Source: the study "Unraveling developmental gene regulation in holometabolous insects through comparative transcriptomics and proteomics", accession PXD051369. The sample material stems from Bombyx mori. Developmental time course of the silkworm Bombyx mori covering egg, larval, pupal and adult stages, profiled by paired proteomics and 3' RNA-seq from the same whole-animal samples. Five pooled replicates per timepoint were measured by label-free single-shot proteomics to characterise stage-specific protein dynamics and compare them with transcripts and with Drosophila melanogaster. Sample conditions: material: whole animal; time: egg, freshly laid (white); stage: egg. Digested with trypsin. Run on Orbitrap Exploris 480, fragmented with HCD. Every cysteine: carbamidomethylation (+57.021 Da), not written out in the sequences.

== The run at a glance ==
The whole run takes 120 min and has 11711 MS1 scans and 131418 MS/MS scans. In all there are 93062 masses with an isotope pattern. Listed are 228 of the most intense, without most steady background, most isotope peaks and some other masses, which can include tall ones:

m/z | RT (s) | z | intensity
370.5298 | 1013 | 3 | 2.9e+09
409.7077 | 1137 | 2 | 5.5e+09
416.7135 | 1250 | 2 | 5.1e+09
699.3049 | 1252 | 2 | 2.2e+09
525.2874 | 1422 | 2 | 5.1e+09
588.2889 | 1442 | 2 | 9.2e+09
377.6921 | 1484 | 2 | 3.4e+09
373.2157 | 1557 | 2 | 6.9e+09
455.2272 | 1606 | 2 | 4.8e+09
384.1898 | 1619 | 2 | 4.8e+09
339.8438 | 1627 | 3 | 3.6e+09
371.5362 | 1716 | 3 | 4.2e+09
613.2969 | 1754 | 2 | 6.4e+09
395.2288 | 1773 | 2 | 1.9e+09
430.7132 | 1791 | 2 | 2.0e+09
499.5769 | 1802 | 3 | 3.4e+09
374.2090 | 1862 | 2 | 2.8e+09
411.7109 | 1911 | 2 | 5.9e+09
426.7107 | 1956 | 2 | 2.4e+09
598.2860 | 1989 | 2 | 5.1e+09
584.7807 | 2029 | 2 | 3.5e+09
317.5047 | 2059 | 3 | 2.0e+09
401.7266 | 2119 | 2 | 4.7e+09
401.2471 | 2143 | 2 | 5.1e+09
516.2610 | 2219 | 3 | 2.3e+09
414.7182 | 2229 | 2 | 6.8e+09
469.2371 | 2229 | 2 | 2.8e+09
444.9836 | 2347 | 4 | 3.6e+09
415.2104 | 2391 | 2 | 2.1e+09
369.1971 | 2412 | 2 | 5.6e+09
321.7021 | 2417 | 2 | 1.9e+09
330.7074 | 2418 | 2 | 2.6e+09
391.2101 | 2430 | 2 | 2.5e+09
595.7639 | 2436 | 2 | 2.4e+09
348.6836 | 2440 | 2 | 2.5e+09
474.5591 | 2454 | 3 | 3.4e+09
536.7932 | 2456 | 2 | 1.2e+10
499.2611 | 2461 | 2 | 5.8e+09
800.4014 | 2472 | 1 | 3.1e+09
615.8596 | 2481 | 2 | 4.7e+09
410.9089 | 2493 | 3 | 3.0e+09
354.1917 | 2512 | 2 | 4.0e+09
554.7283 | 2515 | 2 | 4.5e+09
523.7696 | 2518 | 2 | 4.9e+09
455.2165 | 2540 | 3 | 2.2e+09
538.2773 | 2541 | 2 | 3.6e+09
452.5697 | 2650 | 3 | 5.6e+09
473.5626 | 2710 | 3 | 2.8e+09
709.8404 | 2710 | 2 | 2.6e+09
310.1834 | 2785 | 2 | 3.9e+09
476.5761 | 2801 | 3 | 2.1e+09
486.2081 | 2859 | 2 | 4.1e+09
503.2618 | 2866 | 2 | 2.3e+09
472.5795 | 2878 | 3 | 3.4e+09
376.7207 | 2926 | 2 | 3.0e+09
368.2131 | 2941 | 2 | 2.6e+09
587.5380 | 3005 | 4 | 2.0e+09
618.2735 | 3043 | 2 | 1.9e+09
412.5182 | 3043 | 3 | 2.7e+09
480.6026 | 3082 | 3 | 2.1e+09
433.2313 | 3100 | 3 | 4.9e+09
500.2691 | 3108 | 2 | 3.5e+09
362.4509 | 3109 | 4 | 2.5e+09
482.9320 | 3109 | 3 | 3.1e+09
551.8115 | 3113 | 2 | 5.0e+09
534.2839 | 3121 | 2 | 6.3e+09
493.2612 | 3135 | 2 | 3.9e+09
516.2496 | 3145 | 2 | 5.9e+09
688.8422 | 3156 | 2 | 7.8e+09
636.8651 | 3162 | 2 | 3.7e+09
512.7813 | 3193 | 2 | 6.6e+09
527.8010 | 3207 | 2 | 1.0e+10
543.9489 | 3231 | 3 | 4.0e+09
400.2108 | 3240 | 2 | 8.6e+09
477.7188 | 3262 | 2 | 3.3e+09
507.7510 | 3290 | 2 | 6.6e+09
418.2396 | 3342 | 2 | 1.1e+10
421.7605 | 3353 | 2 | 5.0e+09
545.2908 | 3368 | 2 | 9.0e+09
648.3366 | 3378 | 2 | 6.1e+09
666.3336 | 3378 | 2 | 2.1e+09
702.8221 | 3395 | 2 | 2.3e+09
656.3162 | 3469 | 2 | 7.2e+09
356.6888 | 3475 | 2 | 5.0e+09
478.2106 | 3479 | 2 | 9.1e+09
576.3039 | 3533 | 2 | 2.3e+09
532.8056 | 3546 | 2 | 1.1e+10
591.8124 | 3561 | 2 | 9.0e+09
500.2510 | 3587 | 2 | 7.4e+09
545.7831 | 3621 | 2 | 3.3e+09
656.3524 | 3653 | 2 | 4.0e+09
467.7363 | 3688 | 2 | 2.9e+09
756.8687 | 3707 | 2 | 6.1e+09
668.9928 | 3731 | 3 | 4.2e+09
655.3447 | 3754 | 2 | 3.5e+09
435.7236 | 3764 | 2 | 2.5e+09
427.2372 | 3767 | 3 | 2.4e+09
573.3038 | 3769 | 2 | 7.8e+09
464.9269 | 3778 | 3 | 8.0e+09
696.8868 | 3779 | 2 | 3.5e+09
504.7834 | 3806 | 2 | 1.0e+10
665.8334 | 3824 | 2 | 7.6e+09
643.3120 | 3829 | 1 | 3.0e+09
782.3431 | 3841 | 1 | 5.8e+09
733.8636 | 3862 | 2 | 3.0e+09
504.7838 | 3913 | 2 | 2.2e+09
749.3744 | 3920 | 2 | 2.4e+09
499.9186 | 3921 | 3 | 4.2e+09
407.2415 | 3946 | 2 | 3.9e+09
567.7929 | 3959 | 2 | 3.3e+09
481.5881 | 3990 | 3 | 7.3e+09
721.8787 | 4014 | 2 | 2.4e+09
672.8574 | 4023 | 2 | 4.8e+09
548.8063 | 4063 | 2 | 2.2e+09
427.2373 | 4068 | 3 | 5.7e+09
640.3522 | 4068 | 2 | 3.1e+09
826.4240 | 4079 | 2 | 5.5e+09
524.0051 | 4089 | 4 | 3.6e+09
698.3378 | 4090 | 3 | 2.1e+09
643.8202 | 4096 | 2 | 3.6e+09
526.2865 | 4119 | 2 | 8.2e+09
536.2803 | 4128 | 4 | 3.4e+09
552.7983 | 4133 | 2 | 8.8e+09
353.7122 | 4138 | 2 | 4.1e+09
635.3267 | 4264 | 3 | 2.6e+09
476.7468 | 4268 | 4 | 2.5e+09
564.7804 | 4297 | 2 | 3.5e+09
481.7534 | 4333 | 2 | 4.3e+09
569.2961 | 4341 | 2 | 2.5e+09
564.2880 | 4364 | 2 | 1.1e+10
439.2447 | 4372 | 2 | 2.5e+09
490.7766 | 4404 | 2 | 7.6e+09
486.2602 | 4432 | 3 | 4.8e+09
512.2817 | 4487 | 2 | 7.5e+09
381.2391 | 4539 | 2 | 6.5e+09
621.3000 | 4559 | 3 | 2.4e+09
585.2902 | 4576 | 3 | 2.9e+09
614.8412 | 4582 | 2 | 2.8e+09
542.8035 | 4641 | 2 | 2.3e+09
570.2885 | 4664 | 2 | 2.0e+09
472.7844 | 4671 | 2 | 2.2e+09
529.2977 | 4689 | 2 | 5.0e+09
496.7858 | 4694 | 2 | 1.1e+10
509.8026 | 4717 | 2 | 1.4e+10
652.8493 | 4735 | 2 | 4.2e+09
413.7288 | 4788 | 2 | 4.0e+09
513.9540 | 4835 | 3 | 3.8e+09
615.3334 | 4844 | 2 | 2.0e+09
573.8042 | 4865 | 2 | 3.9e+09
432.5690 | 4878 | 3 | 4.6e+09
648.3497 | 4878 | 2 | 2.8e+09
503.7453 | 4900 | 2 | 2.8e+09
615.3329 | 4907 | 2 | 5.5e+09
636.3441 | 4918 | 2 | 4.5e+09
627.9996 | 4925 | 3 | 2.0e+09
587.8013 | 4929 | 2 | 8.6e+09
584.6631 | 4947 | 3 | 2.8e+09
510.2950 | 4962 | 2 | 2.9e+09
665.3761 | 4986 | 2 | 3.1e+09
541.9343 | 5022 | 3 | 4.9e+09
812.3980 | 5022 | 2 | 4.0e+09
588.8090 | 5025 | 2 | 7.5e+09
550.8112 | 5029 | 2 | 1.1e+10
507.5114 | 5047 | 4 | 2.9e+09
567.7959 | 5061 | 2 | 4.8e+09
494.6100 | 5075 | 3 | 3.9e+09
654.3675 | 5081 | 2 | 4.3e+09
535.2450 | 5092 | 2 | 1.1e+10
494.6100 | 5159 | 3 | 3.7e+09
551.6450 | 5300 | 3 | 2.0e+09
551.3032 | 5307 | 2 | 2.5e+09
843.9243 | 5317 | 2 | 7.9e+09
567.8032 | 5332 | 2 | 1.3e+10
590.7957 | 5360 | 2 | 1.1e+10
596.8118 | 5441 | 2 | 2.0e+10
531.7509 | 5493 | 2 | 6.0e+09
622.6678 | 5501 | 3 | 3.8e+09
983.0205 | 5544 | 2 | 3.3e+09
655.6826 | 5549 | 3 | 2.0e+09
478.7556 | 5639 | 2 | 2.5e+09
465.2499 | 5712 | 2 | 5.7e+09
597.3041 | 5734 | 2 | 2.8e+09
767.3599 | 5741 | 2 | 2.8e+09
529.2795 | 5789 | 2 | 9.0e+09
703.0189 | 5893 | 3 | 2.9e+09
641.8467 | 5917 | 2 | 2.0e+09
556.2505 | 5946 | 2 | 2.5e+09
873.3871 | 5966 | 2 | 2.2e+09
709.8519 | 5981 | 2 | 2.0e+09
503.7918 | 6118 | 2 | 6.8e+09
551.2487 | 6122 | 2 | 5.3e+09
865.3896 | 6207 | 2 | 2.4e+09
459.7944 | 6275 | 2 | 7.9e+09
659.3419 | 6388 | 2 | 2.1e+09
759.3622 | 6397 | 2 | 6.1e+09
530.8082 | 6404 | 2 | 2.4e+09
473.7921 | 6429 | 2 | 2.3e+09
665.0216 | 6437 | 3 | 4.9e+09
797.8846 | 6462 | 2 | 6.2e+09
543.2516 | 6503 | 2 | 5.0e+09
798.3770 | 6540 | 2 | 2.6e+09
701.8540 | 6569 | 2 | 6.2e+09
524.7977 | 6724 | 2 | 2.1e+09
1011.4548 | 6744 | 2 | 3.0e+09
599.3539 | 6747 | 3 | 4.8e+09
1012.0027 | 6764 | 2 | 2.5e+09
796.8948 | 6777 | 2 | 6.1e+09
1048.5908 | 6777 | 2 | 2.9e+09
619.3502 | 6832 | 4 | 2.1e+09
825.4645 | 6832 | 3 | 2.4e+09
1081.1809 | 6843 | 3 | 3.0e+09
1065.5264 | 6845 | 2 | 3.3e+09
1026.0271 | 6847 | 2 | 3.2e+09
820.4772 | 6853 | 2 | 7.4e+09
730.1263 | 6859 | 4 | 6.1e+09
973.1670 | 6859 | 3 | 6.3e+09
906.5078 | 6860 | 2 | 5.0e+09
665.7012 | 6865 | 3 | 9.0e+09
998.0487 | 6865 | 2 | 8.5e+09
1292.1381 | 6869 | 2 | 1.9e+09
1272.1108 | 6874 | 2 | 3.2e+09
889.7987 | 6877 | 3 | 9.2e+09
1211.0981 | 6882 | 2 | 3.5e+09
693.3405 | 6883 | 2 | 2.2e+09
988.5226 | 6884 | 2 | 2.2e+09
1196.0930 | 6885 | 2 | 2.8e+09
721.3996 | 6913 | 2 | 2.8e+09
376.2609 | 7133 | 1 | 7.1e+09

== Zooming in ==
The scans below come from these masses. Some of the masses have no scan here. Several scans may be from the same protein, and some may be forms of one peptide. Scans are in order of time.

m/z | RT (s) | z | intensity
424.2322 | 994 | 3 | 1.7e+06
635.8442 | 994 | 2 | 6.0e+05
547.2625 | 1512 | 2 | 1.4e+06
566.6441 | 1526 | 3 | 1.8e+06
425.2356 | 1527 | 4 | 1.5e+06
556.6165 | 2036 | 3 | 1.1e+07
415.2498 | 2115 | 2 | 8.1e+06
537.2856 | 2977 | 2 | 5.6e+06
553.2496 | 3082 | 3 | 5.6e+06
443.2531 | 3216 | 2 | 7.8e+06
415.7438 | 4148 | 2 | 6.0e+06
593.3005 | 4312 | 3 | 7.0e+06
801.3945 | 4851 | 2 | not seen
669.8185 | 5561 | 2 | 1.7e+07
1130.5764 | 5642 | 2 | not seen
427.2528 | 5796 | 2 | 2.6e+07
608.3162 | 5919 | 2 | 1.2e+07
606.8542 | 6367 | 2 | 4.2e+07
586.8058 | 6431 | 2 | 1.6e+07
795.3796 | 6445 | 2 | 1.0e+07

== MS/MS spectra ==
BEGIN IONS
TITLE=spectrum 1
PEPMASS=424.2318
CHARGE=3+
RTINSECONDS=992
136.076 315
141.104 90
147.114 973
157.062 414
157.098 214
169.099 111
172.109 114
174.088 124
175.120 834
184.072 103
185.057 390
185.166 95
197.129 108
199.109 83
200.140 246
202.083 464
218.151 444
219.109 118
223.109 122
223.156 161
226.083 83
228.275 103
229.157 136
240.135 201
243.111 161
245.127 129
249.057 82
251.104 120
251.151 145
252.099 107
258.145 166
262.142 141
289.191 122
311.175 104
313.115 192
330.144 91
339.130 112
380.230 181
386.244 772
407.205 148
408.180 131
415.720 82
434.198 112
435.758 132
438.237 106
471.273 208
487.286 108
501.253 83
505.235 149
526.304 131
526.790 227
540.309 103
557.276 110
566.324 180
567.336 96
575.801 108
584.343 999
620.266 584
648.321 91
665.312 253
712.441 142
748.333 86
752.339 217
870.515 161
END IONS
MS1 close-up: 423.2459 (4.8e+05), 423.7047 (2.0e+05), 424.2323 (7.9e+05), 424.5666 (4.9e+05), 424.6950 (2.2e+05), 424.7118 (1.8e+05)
Suggested sequence: SNQASAKPTPAAK
Probability correct: 0.99
Source protein: Bifunctional glutamate/proline--tRNA ligase (A0A8R2HP68)
Fragment annotation: int PA-CO 141.104 | y(1) 147.114 | int PA 169.099 | a(2) 174.088 | b(2)-H2O 184.072 | b(2)-NH3 185.057 | int PT 199.109 | y(2)-H2O 200.140 | b(2) 202.083 | y(2) 218.151 | int PAA 240.135 | int NQ 243.111 | y(3) 289.191 | b(3)-NH3 313.115 | b(3) 330.144 | y(4) 386.244 | y(9)²⁺ 435.758 | int PTPAA 438.237 | y(10)²⁺ 471.273 | y(5) 487.286 | y(11)-H2O²⁺ 526.304 | y(11)-NH3²⁺ 526.790 | y(6) 584.343 | y(7) 712.441 | y(9) 870.515

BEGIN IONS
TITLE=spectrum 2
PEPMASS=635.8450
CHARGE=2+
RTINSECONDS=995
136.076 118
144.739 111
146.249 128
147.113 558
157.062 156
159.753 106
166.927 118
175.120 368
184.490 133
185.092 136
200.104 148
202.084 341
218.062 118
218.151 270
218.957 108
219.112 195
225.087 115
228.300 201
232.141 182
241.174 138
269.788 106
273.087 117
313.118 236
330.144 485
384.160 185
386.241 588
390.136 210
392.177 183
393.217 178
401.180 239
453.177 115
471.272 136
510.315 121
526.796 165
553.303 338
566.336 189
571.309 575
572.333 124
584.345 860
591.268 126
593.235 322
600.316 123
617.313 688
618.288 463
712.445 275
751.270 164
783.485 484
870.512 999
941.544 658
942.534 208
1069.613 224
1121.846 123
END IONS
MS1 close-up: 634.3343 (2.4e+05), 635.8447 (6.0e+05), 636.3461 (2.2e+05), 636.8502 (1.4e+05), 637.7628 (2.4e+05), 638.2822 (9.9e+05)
Same neutral mass as scan 1, in a different charge state and at about the same time. Recurring here: scan 1's b(3), y(1), y(2), y(4), y(6), y(7), y(9) and y(10)²⁺.
Suggested sequence: SNQASAKPTPAAK
Probability correct: 0.99
Source protein: Bifunctional glutamate/proline--tRNA ligase (A0A8R2HP68)
Fragment annotation: y(1) 147.113 | int QA 200.104 | b(2) 202.084 | y(2) 218.151 | b(3)-NH3 313.118 | b(3) 330.144 | b(4)-NH3 384.160 | y(4) 386.241 | b(4) 401.180 | y(10)²⁺ 471.272 | y(11)-NH3²⁺ 526.796 | y(6)-H2O 566.336 | y(6) 584.345 | y(7) 712.445 | y(8) 783.485 | y(9) 870.512 | y(10) 941.544 | y(11) 1069.613

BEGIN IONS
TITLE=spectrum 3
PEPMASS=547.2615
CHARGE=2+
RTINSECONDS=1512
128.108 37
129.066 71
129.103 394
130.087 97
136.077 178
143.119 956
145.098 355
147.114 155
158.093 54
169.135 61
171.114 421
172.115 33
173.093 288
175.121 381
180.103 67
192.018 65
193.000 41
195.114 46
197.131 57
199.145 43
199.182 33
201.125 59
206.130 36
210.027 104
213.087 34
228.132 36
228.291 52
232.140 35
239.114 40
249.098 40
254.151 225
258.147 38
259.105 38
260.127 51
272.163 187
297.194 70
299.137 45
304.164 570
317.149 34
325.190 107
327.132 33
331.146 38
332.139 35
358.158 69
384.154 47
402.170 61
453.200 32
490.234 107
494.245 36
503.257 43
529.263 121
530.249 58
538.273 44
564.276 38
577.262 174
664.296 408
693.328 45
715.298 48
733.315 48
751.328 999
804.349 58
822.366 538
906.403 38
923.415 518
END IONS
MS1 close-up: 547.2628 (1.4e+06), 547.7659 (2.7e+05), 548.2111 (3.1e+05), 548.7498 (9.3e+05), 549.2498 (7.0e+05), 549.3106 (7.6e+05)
Suggested sequence: GITASSSADER
Probability correct: 0.99
Source protein: Bifunctional glutamate/proline--tRNA ligase (A0A8R2HP68)
Fragment annotation: a(2) 143.119 | int TA-CO 145.098 | y(1)-NH3 158.093 | b(2) 171.114 | int TA 173.093 | y(1) 175.121 | b(3)-H2O 254.151 | int TAS 260.127 | b(3) 272.163 | y(2) 304.164 | b(4)-H2O 325.190 | y(3)-NH3 402.170 | y(4) 490.234 | y(5) 577.262 | y(6) 664.296 | y(7)-H2O 733.315 | y(7) 751.328 | y(8)-H2O 804.349 | y(8) 822.366 | y(9) 923.415

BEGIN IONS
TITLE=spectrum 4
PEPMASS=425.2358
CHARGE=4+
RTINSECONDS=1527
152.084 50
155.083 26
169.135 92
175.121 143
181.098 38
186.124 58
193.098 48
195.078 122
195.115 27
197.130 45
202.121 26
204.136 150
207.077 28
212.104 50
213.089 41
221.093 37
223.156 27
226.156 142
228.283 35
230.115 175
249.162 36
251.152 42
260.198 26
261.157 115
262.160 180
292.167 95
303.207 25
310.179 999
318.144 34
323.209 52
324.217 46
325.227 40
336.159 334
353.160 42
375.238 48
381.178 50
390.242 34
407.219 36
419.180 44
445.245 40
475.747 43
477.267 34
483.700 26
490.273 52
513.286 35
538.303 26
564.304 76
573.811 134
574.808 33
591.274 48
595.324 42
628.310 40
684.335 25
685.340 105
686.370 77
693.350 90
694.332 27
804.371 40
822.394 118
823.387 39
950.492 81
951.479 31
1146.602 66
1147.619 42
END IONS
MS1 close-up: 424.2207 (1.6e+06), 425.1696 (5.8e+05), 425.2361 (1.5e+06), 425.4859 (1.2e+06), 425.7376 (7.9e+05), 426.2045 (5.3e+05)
Suggested sequence: TQPPKPVKEESSSGVK
Probability correct: 0.98
Source protein: Bifunctional glutamate/proline--tRNA ligase (A0A8R2HP68)
Fragment annotation: a(2) 202.121 | b(2)-H2O 212.104 | b(2)-NH3 213.089 | b(2) 230.115 | y(3) 303.207 | int PPK 323.209 | int KPV 325.227 | y(4) 390.242 | y(9)²⁺ 475.747 | y(5) 477.267 | y(14)³⁺ 490.273 | y(6) 564.304 | y(11)²⁺ 573.811 | y(13)²⁺ 686.370 | y(7) 693.350 | y(8)-H2O 804.371 | y(8) 822.394 | y(9) 950.492 | y(11) 1146.602

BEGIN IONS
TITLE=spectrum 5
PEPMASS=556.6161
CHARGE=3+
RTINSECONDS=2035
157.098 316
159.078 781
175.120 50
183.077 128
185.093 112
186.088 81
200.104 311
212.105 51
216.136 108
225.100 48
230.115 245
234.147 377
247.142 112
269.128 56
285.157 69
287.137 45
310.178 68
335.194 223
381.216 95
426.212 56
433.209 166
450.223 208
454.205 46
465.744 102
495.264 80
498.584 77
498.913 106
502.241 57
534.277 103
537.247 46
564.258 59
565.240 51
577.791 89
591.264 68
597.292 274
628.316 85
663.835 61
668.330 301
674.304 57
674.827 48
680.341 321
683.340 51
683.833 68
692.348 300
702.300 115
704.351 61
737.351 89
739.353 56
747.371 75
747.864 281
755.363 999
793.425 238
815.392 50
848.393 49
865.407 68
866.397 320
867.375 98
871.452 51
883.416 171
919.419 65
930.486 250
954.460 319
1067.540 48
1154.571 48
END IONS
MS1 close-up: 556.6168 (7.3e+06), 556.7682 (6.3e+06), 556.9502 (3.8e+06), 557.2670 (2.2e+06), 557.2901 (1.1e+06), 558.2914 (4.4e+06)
Suggested sequence: GVQGATSHHLGQNFSK
Probability correct: 0.99
Source protein: Bifunctional glutamate/proline--tRNA ligase (A0A8R2HP68)
Fragment annotation: b(2) 157.098 | y(2)-H2O 216.136 | y(2) 234.147 | b(3) 285.157 | y(3) 381.216 | y(8)²⁺ 465.744 | y(4) 495.264 | y(9)²⁺ 534.277 | y(10)²⁺ 577.791 | y(11)²⁺ 628.316 | y(12)²⁺ 663.835 | y(6) 680.341 | y(13)-H2O²⁺ 683.340 | y(13)-NH3²⁺ 683.833 | y(13)²⁺ 692.348 | y(14)-H2O²⁺ 747.371 | y(14)-NH3²⁺ 747.864 | y(7) 793.425 | y(8) 930.486 | y(9) 1067.540 | y(10) 1154.571
Further peaks fit a co-eluting peptide: SAAQSAFDTSK [z=2] - b(2) 159.078 | b(3) 230.115 | y(3) 335.194 | y(4) 450.223 | y(5) 597.292 | y(6) 668.330 | y(7) 755.363 | y(8) 883.416 | y(9) 954.460

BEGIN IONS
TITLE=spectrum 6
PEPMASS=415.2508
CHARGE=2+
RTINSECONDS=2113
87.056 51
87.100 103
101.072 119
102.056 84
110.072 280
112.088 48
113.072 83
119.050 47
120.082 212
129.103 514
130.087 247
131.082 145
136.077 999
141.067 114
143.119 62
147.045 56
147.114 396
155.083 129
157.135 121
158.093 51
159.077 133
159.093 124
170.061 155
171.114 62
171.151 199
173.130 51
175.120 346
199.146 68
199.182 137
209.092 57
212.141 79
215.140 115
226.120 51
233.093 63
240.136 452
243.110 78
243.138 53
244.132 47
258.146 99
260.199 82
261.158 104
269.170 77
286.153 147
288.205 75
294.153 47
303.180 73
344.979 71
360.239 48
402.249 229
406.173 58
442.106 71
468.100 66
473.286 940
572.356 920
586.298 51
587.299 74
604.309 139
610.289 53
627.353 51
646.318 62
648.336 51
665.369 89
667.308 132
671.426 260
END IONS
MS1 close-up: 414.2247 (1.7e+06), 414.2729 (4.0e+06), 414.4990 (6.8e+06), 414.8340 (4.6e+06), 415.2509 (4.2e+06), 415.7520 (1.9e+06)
Suggested sequence: GTVVAVQR
Probability correct: 0.95
Source protein: Bifunctional glutamate/proline--tRNA ligase (A0A8R2HP68)
Fragment annotation: Imm-Q 101.072 | Imm-R-NH3 112.088 | a(2) 131.082 | b(2)-H2O 141.067 | y(1)-NH3 158.093 | b(2) 159.077 | y(1) 175.120 | b(3)-H2O 240.136 | b(3) 258.146 | y(2)-NH3 286.153 | y(2) 303.180 | y(3) 402.249 | y(4) 473.286 | y(5) 572.356 | y(6) 671.426

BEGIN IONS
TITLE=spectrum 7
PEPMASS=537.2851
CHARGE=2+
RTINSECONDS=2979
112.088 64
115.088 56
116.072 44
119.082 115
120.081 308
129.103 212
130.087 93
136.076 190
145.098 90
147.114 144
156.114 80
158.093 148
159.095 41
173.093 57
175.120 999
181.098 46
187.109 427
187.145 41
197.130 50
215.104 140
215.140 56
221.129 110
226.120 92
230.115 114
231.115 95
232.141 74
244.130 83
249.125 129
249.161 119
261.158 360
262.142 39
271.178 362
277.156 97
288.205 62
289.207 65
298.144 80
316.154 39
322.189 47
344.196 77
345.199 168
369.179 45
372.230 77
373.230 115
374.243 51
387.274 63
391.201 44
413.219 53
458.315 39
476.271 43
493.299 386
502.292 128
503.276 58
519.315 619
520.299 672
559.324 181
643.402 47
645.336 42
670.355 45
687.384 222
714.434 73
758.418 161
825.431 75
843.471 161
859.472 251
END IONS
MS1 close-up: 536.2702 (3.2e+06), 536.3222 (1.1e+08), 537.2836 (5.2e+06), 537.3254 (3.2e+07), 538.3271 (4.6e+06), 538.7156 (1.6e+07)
Suggested sequence: DVTAQGDLVR
Probability correct: 0.99
Source protein: Bifunctional glutamate/proline--tRNA ligase (A0A8R2HP68)
Fragment annotation: Imm-R-NH3 112.088 | y(1)-NH3 158.093 | y(1)-NH3 isotope 159.095 | y(1) 175.120 | a(2) 187.109 | b(2) 215.104 | b(3)-H2O 298.144 | b(3) 316.154 | y(6)²⁺ 344.196 | b(4)-H2O 369.179 | y(3) 387.274 | y(5) 559.324 | y(6)-NH3 670.355 | y(6) 687.384 | y(7) 758.418 | y(8) 859.472

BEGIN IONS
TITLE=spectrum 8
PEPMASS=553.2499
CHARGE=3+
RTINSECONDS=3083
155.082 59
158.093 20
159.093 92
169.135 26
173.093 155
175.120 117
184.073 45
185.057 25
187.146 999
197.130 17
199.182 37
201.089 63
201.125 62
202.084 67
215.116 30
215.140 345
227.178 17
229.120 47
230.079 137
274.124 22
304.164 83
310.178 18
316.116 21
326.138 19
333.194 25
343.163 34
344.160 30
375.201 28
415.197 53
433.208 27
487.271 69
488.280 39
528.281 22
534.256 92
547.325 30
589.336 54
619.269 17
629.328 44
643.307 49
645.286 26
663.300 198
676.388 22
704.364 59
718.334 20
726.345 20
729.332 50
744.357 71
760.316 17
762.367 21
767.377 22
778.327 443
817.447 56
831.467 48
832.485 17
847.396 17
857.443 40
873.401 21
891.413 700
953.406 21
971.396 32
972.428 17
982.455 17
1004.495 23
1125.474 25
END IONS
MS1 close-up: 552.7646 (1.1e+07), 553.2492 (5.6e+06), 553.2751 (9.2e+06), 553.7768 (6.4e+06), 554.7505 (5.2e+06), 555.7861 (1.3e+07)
Suggested sequence: AEGDYRDNYSPGWK
Probability correct: 0.90
Source protein: Bifunctional glutamate/proline--tRNA ligase (A0A8R2HP68)
Fragment annotation: Imm-W 159.093 | a(2) 173.093 | b(2) 201.089 | y(2) 333.194 | y(4) 487.271 | y(10)²⁺ 643.307 | y(12)²⁺ 729.332
Further peaks fit a co-eluting peptide: TLLDETEER [z=2] - y(1) 175.120 | b(2) 215.140 | y(2) 304.164 | y(3) 433.208 | y(4) 534.256 | y(5) 663.300 | y(6) 778.327 | y(7) 891.413 | y(8) 1004.495

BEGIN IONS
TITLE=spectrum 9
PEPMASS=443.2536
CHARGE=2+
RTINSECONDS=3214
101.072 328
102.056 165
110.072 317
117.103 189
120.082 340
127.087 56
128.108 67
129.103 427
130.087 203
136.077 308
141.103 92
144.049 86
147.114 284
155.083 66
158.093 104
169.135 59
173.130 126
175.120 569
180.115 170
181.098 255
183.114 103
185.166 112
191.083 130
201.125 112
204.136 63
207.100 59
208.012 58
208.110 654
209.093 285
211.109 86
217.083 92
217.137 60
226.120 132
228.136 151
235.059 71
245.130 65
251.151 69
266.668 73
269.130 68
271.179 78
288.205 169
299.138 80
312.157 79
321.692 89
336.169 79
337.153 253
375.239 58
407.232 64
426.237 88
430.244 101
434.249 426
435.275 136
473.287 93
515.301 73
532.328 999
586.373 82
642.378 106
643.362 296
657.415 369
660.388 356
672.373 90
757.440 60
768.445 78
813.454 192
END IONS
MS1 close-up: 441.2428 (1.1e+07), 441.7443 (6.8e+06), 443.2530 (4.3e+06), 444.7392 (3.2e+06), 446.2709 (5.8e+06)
Suggested sequence: QPQPFLR
Probability correct: 0.99
Source protein: Bifunctional glutamate/proline--tRNA ligase (A0A8R2HP68)
Fragment annotation: a(1) 101.072 | Imm-F 120.082 | y(1)-NH3 158.093 | y(1) 175.120 | b(2)-H2O 208.110 | b(2)-NH3 209.093 | int PF-CO 217.137 | b(2) 226.120 | int PF 245.130 | y(4)²⁺ 266.668 | y(2)-NH3 271.179 | y(2) 288.205 | b(3)-H2O 336.169 | b(3)-NH3 337.153 | precursor-H2O²⁺ 434.249 | y(3) 435.275 | y(4)-NH3 515.301 | y(4) 532.328 | y(5)-NH3 643.362 | y(5) 660.388 | y(6) 757.440

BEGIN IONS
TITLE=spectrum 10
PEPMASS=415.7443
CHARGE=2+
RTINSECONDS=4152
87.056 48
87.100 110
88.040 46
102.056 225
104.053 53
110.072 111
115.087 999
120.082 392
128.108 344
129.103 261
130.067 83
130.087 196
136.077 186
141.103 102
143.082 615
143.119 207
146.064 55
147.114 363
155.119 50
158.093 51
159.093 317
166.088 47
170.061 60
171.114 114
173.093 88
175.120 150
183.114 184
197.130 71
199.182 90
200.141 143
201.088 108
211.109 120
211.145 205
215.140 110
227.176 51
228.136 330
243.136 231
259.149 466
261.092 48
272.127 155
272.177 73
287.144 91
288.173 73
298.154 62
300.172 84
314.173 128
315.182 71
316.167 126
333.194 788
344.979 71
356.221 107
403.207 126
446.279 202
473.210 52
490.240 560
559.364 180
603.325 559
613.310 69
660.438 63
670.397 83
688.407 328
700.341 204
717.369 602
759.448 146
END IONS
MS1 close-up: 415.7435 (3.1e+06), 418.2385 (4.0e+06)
Suggested sequence: AAELIWK
Probability correct: 0.99
Source protein: LanC-like protein 3 homolog (A0A8R1WHK4)
Fragment annotation: Imm-E 102.056 | a(2) 115.087 | y(1)-H2O 129.103 | y(1)-NH3 130.087 | b(2) 143.082 | y(1) 147.114 | Imm-W 159.093 | b(3) 272.127 | int AEL 314.173 | y(2)-H2O 315.182 | y(2)-NH3 316.167 | y(2) 333.194 | int ELI 356.221 | y(3) 446.279 | y(4) 559.364 | y(5)-H2O 670.397 | y(5) 688.407 | y(6) 759.448

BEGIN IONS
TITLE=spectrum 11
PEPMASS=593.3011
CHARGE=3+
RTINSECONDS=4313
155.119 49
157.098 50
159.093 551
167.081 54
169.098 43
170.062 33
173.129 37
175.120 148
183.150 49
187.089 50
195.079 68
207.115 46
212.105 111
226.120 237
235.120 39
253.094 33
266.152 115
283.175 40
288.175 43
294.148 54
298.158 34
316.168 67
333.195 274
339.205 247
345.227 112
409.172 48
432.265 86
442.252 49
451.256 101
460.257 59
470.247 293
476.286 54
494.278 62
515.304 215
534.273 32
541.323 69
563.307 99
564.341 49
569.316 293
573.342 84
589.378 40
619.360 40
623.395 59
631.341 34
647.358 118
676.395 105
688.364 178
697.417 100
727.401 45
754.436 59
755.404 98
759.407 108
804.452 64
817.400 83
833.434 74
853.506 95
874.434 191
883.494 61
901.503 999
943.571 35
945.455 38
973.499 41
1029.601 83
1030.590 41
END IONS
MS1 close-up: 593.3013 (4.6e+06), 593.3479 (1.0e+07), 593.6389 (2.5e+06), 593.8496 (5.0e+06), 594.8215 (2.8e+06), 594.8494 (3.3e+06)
Suggested sequence: TREFLWQEGHTAFR
Probability correct: 0.99
Source protein: Bifunctional glutamate/proline--tRNA ligase (A0A8R2HP68)
Fragment annotation: Imm-W 159.093 | y(1) 175.120 | y(5)²⁺ 316.168 | y(4) 494.278 | b(4) 534.273 | a(5) 619.360 | y(5) 631.341 | b(5) 647.358 | y(6) 688.364 | y(7) 817.400 | b(6) 833.434 | y(8) 945.455
Further peaks fit a co-eluting peptide: GVKPQIMVWK [z=2] - b(2) 157.098 | y(2) 333.195 | y(3) 432.265 | y(4) 563.307 | b(6) 623.395 | y(5) 676.395 | b(7) 754.436 | y(6) 804.452 | b(8) 853.506 | y(7) 901.503 | y(8) 1029.601

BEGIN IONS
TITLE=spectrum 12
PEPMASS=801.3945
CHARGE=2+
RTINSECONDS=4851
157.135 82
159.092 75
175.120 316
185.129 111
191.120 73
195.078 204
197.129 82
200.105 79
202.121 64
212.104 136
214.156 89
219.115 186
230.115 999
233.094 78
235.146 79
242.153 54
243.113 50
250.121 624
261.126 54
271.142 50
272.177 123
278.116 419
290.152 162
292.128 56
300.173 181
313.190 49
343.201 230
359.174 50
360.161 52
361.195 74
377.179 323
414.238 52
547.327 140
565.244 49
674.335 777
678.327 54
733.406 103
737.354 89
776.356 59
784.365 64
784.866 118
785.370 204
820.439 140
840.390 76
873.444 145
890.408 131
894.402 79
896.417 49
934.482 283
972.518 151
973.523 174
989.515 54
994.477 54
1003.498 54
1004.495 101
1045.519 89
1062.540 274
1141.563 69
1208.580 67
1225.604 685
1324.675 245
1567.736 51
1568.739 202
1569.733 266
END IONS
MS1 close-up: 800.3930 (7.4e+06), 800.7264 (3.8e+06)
Suggested sequence: NYVYQNSWGITTR
Probability correct: 0.99
Source protein: Bifunctional glutamate/proline--tRNA ligase (A0A8R2HP68)
Fragment annotation: Imm-W 159.092 | y(1) 175.120 | a(2) 250.121 | b(2) 278.116 | b(3)-H2O 359.174 | b(3)-NH3 360.161 | y(5) 547.327 | y(6) 733.406 | y(7) 820.439 | y(8) 934.482 | y(9)-NH3 1045.519 | y(9) 1062.540 | y(10)-NH3 1208.580 | y(10) 1225.604 | y(11) 1324.675
Further peaks fit a co-eluting peptide: TQLAFAAQPSENHITDPCLER [z=3] - b(2) 230.115 | b(3) 343.201 | b(4) 414.238 | y(5) 674.335 | y(7) 890.408 | y(8) 1003.498 | y(13) 1567.736

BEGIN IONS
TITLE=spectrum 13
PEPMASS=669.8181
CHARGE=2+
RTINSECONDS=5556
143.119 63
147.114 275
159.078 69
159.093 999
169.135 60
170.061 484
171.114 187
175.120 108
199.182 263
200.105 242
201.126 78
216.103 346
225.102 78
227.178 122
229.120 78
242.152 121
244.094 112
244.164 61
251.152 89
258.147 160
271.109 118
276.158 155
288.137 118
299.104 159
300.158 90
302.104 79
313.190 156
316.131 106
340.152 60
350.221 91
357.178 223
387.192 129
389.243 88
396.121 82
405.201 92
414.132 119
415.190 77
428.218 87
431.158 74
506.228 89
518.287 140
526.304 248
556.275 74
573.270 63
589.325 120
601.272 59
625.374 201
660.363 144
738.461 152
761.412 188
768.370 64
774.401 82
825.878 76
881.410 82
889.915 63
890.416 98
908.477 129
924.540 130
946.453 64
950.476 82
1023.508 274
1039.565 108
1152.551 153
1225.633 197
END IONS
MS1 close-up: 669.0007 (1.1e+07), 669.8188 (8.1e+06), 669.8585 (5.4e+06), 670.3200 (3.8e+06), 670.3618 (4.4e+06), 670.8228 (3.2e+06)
Suggested sequence: WEDFTAALEEK
Probability correct: 0.99
Source protein: Bifunctional glutamate/proline--tRNA ligase (A0A8R2HP68)
Fragment annotation: y(1) 147.114 | Imm-W 159.093 | y(2)-H2O 258.147 | y(2) 276.158 | a(2) 288.137 | b(2) 316.131 | y(3)-H2O 387.192 | y(3) 405.201 | b(3) 431.158 | y(4) 518.287 | y(5) 589.325 | y(6) 660.363 | y(7) 761.412 | y(8) 908.477 | y(9) 1023.508 | y(10) 1152.551
Further peaks fit a co-eluting peptide: IGEDWIVHLEK [z=2] - b(2) 171.114 | b(3) 300.158 | y(3) 389.243 | y(4) 526.304 | y(5) 625.374 | y(6) 738.461 | y(7) 924.540 | b(8) 950.476 | y(8) 1039.565 | y(10) 1225.633

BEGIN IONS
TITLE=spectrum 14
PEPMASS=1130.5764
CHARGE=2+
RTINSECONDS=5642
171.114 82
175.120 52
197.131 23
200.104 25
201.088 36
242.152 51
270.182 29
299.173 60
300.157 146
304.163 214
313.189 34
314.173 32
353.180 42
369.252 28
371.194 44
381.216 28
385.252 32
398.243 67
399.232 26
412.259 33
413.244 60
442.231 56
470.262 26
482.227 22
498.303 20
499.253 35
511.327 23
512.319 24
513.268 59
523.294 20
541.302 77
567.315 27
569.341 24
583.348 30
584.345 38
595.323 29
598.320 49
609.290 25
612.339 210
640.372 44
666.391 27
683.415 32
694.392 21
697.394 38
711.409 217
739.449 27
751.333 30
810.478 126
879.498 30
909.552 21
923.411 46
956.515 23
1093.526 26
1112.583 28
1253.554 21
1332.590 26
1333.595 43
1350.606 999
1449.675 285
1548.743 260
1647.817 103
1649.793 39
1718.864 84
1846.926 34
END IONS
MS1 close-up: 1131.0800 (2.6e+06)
Suggested sequence: VAEIQAVVVPCGITASSSADER picked at isotope +1
Probability correct: 0.99
Source protein: Bifunctional glutamate/proline--tRNA ligase (A0A8R2HP68)
Fragment annotation: b(2) 171.114 | y(1) 175.120 | int VP 197.131 | int QA 200.104 | int AE 201.088 | int IQ 242.152 | int AVV 270.182 | int QAV 299.173 | b(3) 300.157 | y(2) 304.163 | int IQA 313.189 | int AEI 314.173 | int AVVV 369.252 | int EIQ 371.194 | int QAVV 398.243 | int IQAV 412.259 | b(4) 413.244 | int AEIQ 442.231 | b(5)-H2O 523.294 | b(5) 541.302 | a(6) 584.345 | b(6) 612.339 | a(7) 683.415 | b(7) 711.409 | y(7) 751.333 | b(8) 810.478 | b(9) 909.552 | y(9) 923.411 | y(11) 1093.526 | y(12) 1253.554 | y(13)-H2O 1332.590 | y(13)-H2O isotope 1333.595 | y(13) 1350.606 | y(14) 1449.675 | y(15) 1548.743 | y(16) 1647.817 | y(17) 1718.864 | y(18) 1846.926

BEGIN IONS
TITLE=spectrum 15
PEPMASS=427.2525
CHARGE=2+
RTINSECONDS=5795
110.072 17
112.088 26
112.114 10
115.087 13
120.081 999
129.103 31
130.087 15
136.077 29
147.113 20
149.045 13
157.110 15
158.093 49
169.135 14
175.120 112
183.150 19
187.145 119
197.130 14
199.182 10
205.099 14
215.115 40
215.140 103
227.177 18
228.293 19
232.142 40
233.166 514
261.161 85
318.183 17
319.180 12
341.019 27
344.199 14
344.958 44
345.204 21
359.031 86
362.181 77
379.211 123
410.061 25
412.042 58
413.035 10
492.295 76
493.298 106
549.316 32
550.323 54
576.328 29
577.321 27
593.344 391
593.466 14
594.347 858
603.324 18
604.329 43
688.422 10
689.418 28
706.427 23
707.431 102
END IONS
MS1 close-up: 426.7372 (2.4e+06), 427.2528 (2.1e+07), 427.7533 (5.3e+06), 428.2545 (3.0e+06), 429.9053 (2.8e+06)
Suggested sequence: FITLFGR
Probability correct: 0.99
Source protein: Bifunctional glutamate/proline--tRNA ligase (A0A8R2HP68)
Fragment annotation: Imm-R-NH3 112.088 | Imm-F 120.081 | y(1)-H2O 157.110 | y(1)-NH3 158.093 | y(1) 175.120 | int IT-CO 187.145 | int IT-H2O 197.130 | int FG 205.099 | y(2)-NH3 215.115 | int IT 215.140 | y(2) 232.142 | a(2) 233.166 | b(2) 261.161 | int LFG 318.183 | b(3)-H2O 344.199 | y(6)-NH3²⁺ 345.204 | y(3)-NH3 362.181 | y(3) 379.211 | y(4) 492.295 | y(5) 593.344 | y(6)-H2O 688.422 | y(6) 706.427

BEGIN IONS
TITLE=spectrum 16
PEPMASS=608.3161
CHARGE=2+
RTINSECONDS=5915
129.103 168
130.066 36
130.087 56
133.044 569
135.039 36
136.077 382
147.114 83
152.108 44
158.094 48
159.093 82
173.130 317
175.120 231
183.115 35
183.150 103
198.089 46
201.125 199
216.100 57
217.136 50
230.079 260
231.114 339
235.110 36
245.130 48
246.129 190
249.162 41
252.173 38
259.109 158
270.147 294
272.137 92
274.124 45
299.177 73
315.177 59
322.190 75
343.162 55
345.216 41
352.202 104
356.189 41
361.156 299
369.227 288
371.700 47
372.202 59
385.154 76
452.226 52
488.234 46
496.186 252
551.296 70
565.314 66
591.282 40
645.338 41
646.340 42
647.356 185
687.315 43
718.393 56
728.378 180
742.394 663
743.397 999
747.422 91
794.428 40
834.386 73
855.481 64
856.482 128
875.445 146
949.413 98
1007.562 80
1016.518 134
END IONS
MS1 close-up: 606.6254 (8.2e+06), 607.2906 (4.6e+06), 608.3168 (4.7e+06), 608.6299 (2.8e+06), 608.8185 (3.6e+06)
Suggested sequence: SLCIPFEPPR
Probability correct: 0.99
Source protein: Bifunctional glutamate/proline--tRNA ligase (A0A8R2HP68)
Fragment annotation: Imm-C(cam) 133.044 | y(1)-NH3 158.094 | a(2) 173.130 | y(1) 175.120 | b(2)-H2O 183.115 | b(2) 201.125 | y(3)-NH3 352.202 | b(3) 361.156 | y(3) 369.227 | y(6)²⁺ 371.700 | y(5) 645.338 | y(6) 742.394 | y(7) 855.481

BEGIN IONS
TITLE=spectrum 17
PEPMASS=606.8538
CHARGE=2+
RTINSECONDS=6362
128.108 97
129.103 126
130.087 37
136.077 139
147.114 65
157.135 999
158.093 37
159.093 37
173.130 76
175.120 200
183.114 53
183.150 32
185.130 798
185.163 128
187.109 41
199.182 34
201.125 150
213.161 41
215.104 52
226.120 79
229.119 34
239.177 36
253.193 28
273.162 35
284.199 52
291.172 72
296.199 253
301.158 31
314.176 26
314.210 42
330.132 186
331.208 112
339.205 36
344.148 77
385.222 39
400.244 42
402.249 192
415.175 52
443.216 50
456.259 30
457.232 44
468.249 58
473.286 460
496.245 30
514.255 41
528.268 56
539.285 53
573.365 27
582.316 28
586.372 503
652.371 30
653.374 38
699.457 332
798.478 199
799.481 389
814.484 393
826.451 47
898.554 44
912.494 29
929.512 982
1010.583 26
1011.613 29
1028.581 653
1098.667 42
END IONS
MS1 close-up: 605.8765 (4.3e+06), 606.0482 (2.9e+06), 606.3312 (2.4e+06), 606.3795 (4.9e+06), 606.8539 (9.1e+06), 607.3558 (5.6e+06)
Suggested sequence: ALVDDLLAAGVR
Probability correct: 0.99
Source protein: Bifunctional glutamate/proline--tRNA ligase (A0A8R2HP68) (or a close relative)
Fragment annotation: a(2) 157.135 | y(1)-NH3 158.093 | y(1) 175.120 | b(2) 185.130 | int VD-CO 187.109 | int DL-CO 201.125 | int LV 213.161 | int VD 215.104 | int DL 229.119 | b(3) 284.199 | int VDD 330.132 | y(3) 331.208 | int DDL 344.148 | y(4)-NH3 385.222 | y(4) 402.249 | int LVDD 443.216 | y(5)-NH3 456.259 | int DDLL 457.232 | y(5) 473.286 | b(5)-H2O 496.245 | b(5) 514.255 | y(6) 586.372 | y(7) 699.457 | y(8) 814.484 | y(9)-NH3 912.494 | y(9) 929.512 | y(10) 1028.581

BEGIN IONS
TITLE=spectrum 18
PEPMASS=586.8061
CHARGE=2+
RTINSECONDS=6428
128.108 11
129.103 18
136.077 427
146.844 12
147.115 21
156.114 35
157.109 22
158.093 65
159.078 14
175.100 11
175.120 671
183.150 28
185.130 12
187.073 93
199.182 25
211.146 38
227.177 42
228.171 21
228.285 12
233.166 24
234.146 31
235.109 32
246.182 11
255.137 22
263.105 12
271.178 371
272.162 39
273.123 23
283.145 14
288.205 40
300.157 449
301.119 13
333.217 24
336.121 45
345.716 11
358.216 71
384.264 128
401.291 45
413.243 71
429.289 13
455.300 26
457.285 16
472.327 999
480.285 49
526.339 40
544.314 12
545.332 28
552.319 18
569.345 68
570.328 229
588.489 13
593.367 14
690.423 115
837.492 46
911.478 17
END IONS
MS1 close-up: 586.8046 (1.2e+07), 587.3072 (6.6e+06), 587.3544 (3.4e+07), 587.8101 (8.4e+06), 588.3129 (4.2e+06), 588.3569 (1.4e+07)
Suggested sequence: DGYFPIFVSK
Probability correct: 0.99
Source protein: Bifunctional glutamate/proline--tRNA ligase (A0A8R2HP68)
Fragment annotation: y(1)-H2O 129.103 | Imm-Y 136.077 | y(1) 147.115 | y(2) 234.146 | y(3) 333.217 | b(3) 336.121 | y(6)²⁺ 345.716 | y(4) 480.285 | y(5) 593.367 | y(6) 690.423 | y(7) 837.492

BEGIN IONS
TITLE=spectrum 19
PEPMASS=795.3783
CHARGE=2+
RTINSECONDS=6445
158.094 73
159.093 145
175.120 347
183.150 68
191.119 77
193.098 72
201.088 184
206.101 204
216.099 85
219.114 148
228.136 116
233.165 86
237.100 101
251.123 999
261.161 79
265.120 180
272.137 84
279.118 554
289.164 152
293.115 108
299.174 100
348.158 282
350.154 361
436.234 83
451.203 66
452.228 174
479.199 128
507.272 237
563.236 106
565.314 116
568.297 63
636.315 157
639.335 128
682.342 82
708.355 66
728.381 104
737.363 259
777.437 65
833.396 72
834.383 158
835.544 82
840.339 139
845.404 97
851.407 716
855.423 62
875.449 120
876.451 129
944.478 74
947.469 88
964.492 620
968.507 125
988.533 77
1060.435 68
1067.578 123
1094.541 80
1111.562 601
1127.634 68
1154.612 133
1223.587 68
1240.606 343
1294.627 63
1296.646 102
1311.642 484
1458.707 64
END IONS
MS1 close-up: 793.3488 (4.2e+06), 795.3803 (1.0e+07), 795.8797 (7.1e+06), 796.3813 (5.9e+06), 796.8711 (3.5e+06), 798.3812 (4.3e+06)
Suggested sequence: MFAEFLNTEAFNR
Probability correct: 0.99
Source protein: LanC-like protein 3 homolog (A0A8R1WHK4)
Fragment annotation: y(1)-NH3 158.094 | y(1) 175.120 | int FA-CO 191.119 | int AE 201.088 | int NT 216.099 | int FA 219.114 | int LN 228.136 | int FL-CO 233.165 | a(2) 251.123 | int FL 261.161 | y(2)-NH3 272.137 | b(2) 279.118 | y(2) 289.164 | int FAE 348.158 | b(3) 350.154 | y(3) 436.234 | a(4) 451.203 | b(4) 479.199 | y(4) 507.272 | y(5) 636.315 | y(6) 737.363 | y(7)-H2O 833.396 | y(7)-NH3 834.383 | y(7) 851.407 | y(8)-NH3 947.469 | y(8) 964.492 | y(9)-NH3 1094.541 | y(9) 1111.562 | y(10)-NH3 1223.587 | y(10) 1240.606 | y(11)-NH3 1294.627 | y(11) 1311.642 | y(12) 1458.707

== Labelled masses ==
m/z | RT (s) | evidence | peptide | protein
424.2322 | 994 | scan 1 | SNQASAKPTPAAK | Bifunctional glutamate/proline--tRNA ligase (A0A8R2HP68)
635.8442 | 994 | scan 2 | SNQASAKPTPAAK | Bifunctional glutamate/proline--tRNA ligase (A0A8R2HP68)
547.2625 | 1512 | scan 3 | GITASSSADER | Bifunctional glutamate/proline--tRNA ligase (A0A8R2HP68)
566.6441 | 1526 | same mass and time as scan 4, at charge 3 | TQPPKPVKEESSSGVK | Bifunctional glutamate/proline--tRNA ligase (A0A8R2HP68)
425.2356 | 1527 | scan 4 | TQPPKPVKEESSSGVK | Bifunctional glutamate/proline--tRNA ligase (A0A8R2HP68)
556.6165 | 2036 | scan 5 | GVQGATSHHLGQNFSK | Bifunctional glutamate/proline--tRNA ligase (A0A8R2HP68)
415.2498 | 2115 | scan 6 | GTVVAVQR | Bifunctional glutamate/proline--tRNA ligase (A0A8R2HP68)
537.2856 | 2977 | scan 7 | DVTAQGDLVR | Bifunctional glutamate/proline--tRNA ligase (A0A8R2HP68)
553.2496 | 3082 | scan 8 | AEGDYRDNYSPGWK | Bifunctional glutamate/proline--tRNA ligase (A0A8R2HP68)
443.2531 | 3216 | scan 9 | QPQPFLR | Bifunctional glutamate/proline--tRNA ligase (A0A8R2HP68)
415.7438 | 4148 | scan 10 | AAELIWK | LanC-like protein 3 homolog (A0A8R1WHK4)
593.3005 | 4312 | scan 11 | TREFLWQEGHTAFR | Bifunctional glutamate/proline--tRNA ligase (A0A8R2HP68)
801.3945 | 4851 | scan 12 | NYVYQNSWGITTR | Bifunctional glutamate/proline--tRNA ligase (A0A8R2HP68)
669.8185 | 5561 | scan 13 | WEDFTAALEEK | Bifunctional glutamate/proline--tRNA ligase (A0A8R2HP68)
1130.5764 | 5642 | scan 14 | VAEIQAVVVPCGITASSSADER picked at isotope +1 | Bifunctional glutamate/proline--tRNA ligase (A0A8R2HP68)
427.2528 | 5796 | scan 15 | FITLFGR | Bifunctional glutamate/proline--tRNA ligase (A0A8R2HP68)
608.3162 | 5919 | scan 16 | SLCIPFEPPR | Bifunctional glutamate/proline--tRNA ligase (A0A8R2HP68)
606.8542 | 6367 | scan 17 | ALVDDLLAAGVR | Bifunctional glutamate/proline--tRNA ligase (A0A8R2HP68) (or a close relative)
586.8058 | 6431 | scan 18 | DGYFPIFVSK | Bifunctional glutamate/proline--tRNA ligase (A0A8R2HP68)
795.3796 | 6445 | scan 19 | MFAEFLNTEAFNR | LanC-like protein 3 homolog (A0A8R1WHK4)

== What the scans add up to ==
- Scans 1, 2, 3, 4, 5, 6, 7, 8, 9, 11, 12, 13, 14, 15, 16, 17 and 18: 16 peptides of Bifunctional glutamate/proline--tRNA ligase (A0A8R2HP68). These scans cover residues 881-890, 1003-1015, 1019-1034, 1100-1109, 1182-1202, 1260-1275, 1290-1302, 1323-1344, 1353-1378, 1401-1408, 1454-1464, 1505-1514 and 1533-1539 of its 1541 residues. 1 of the peptides could also come from a close relative.
- Scans 10 and 19: 2 peptides of LanC-like protein 3 homolog (A0A8R1WHK4). These scans cover residues 305-311 and 350-362 of its 404 residues.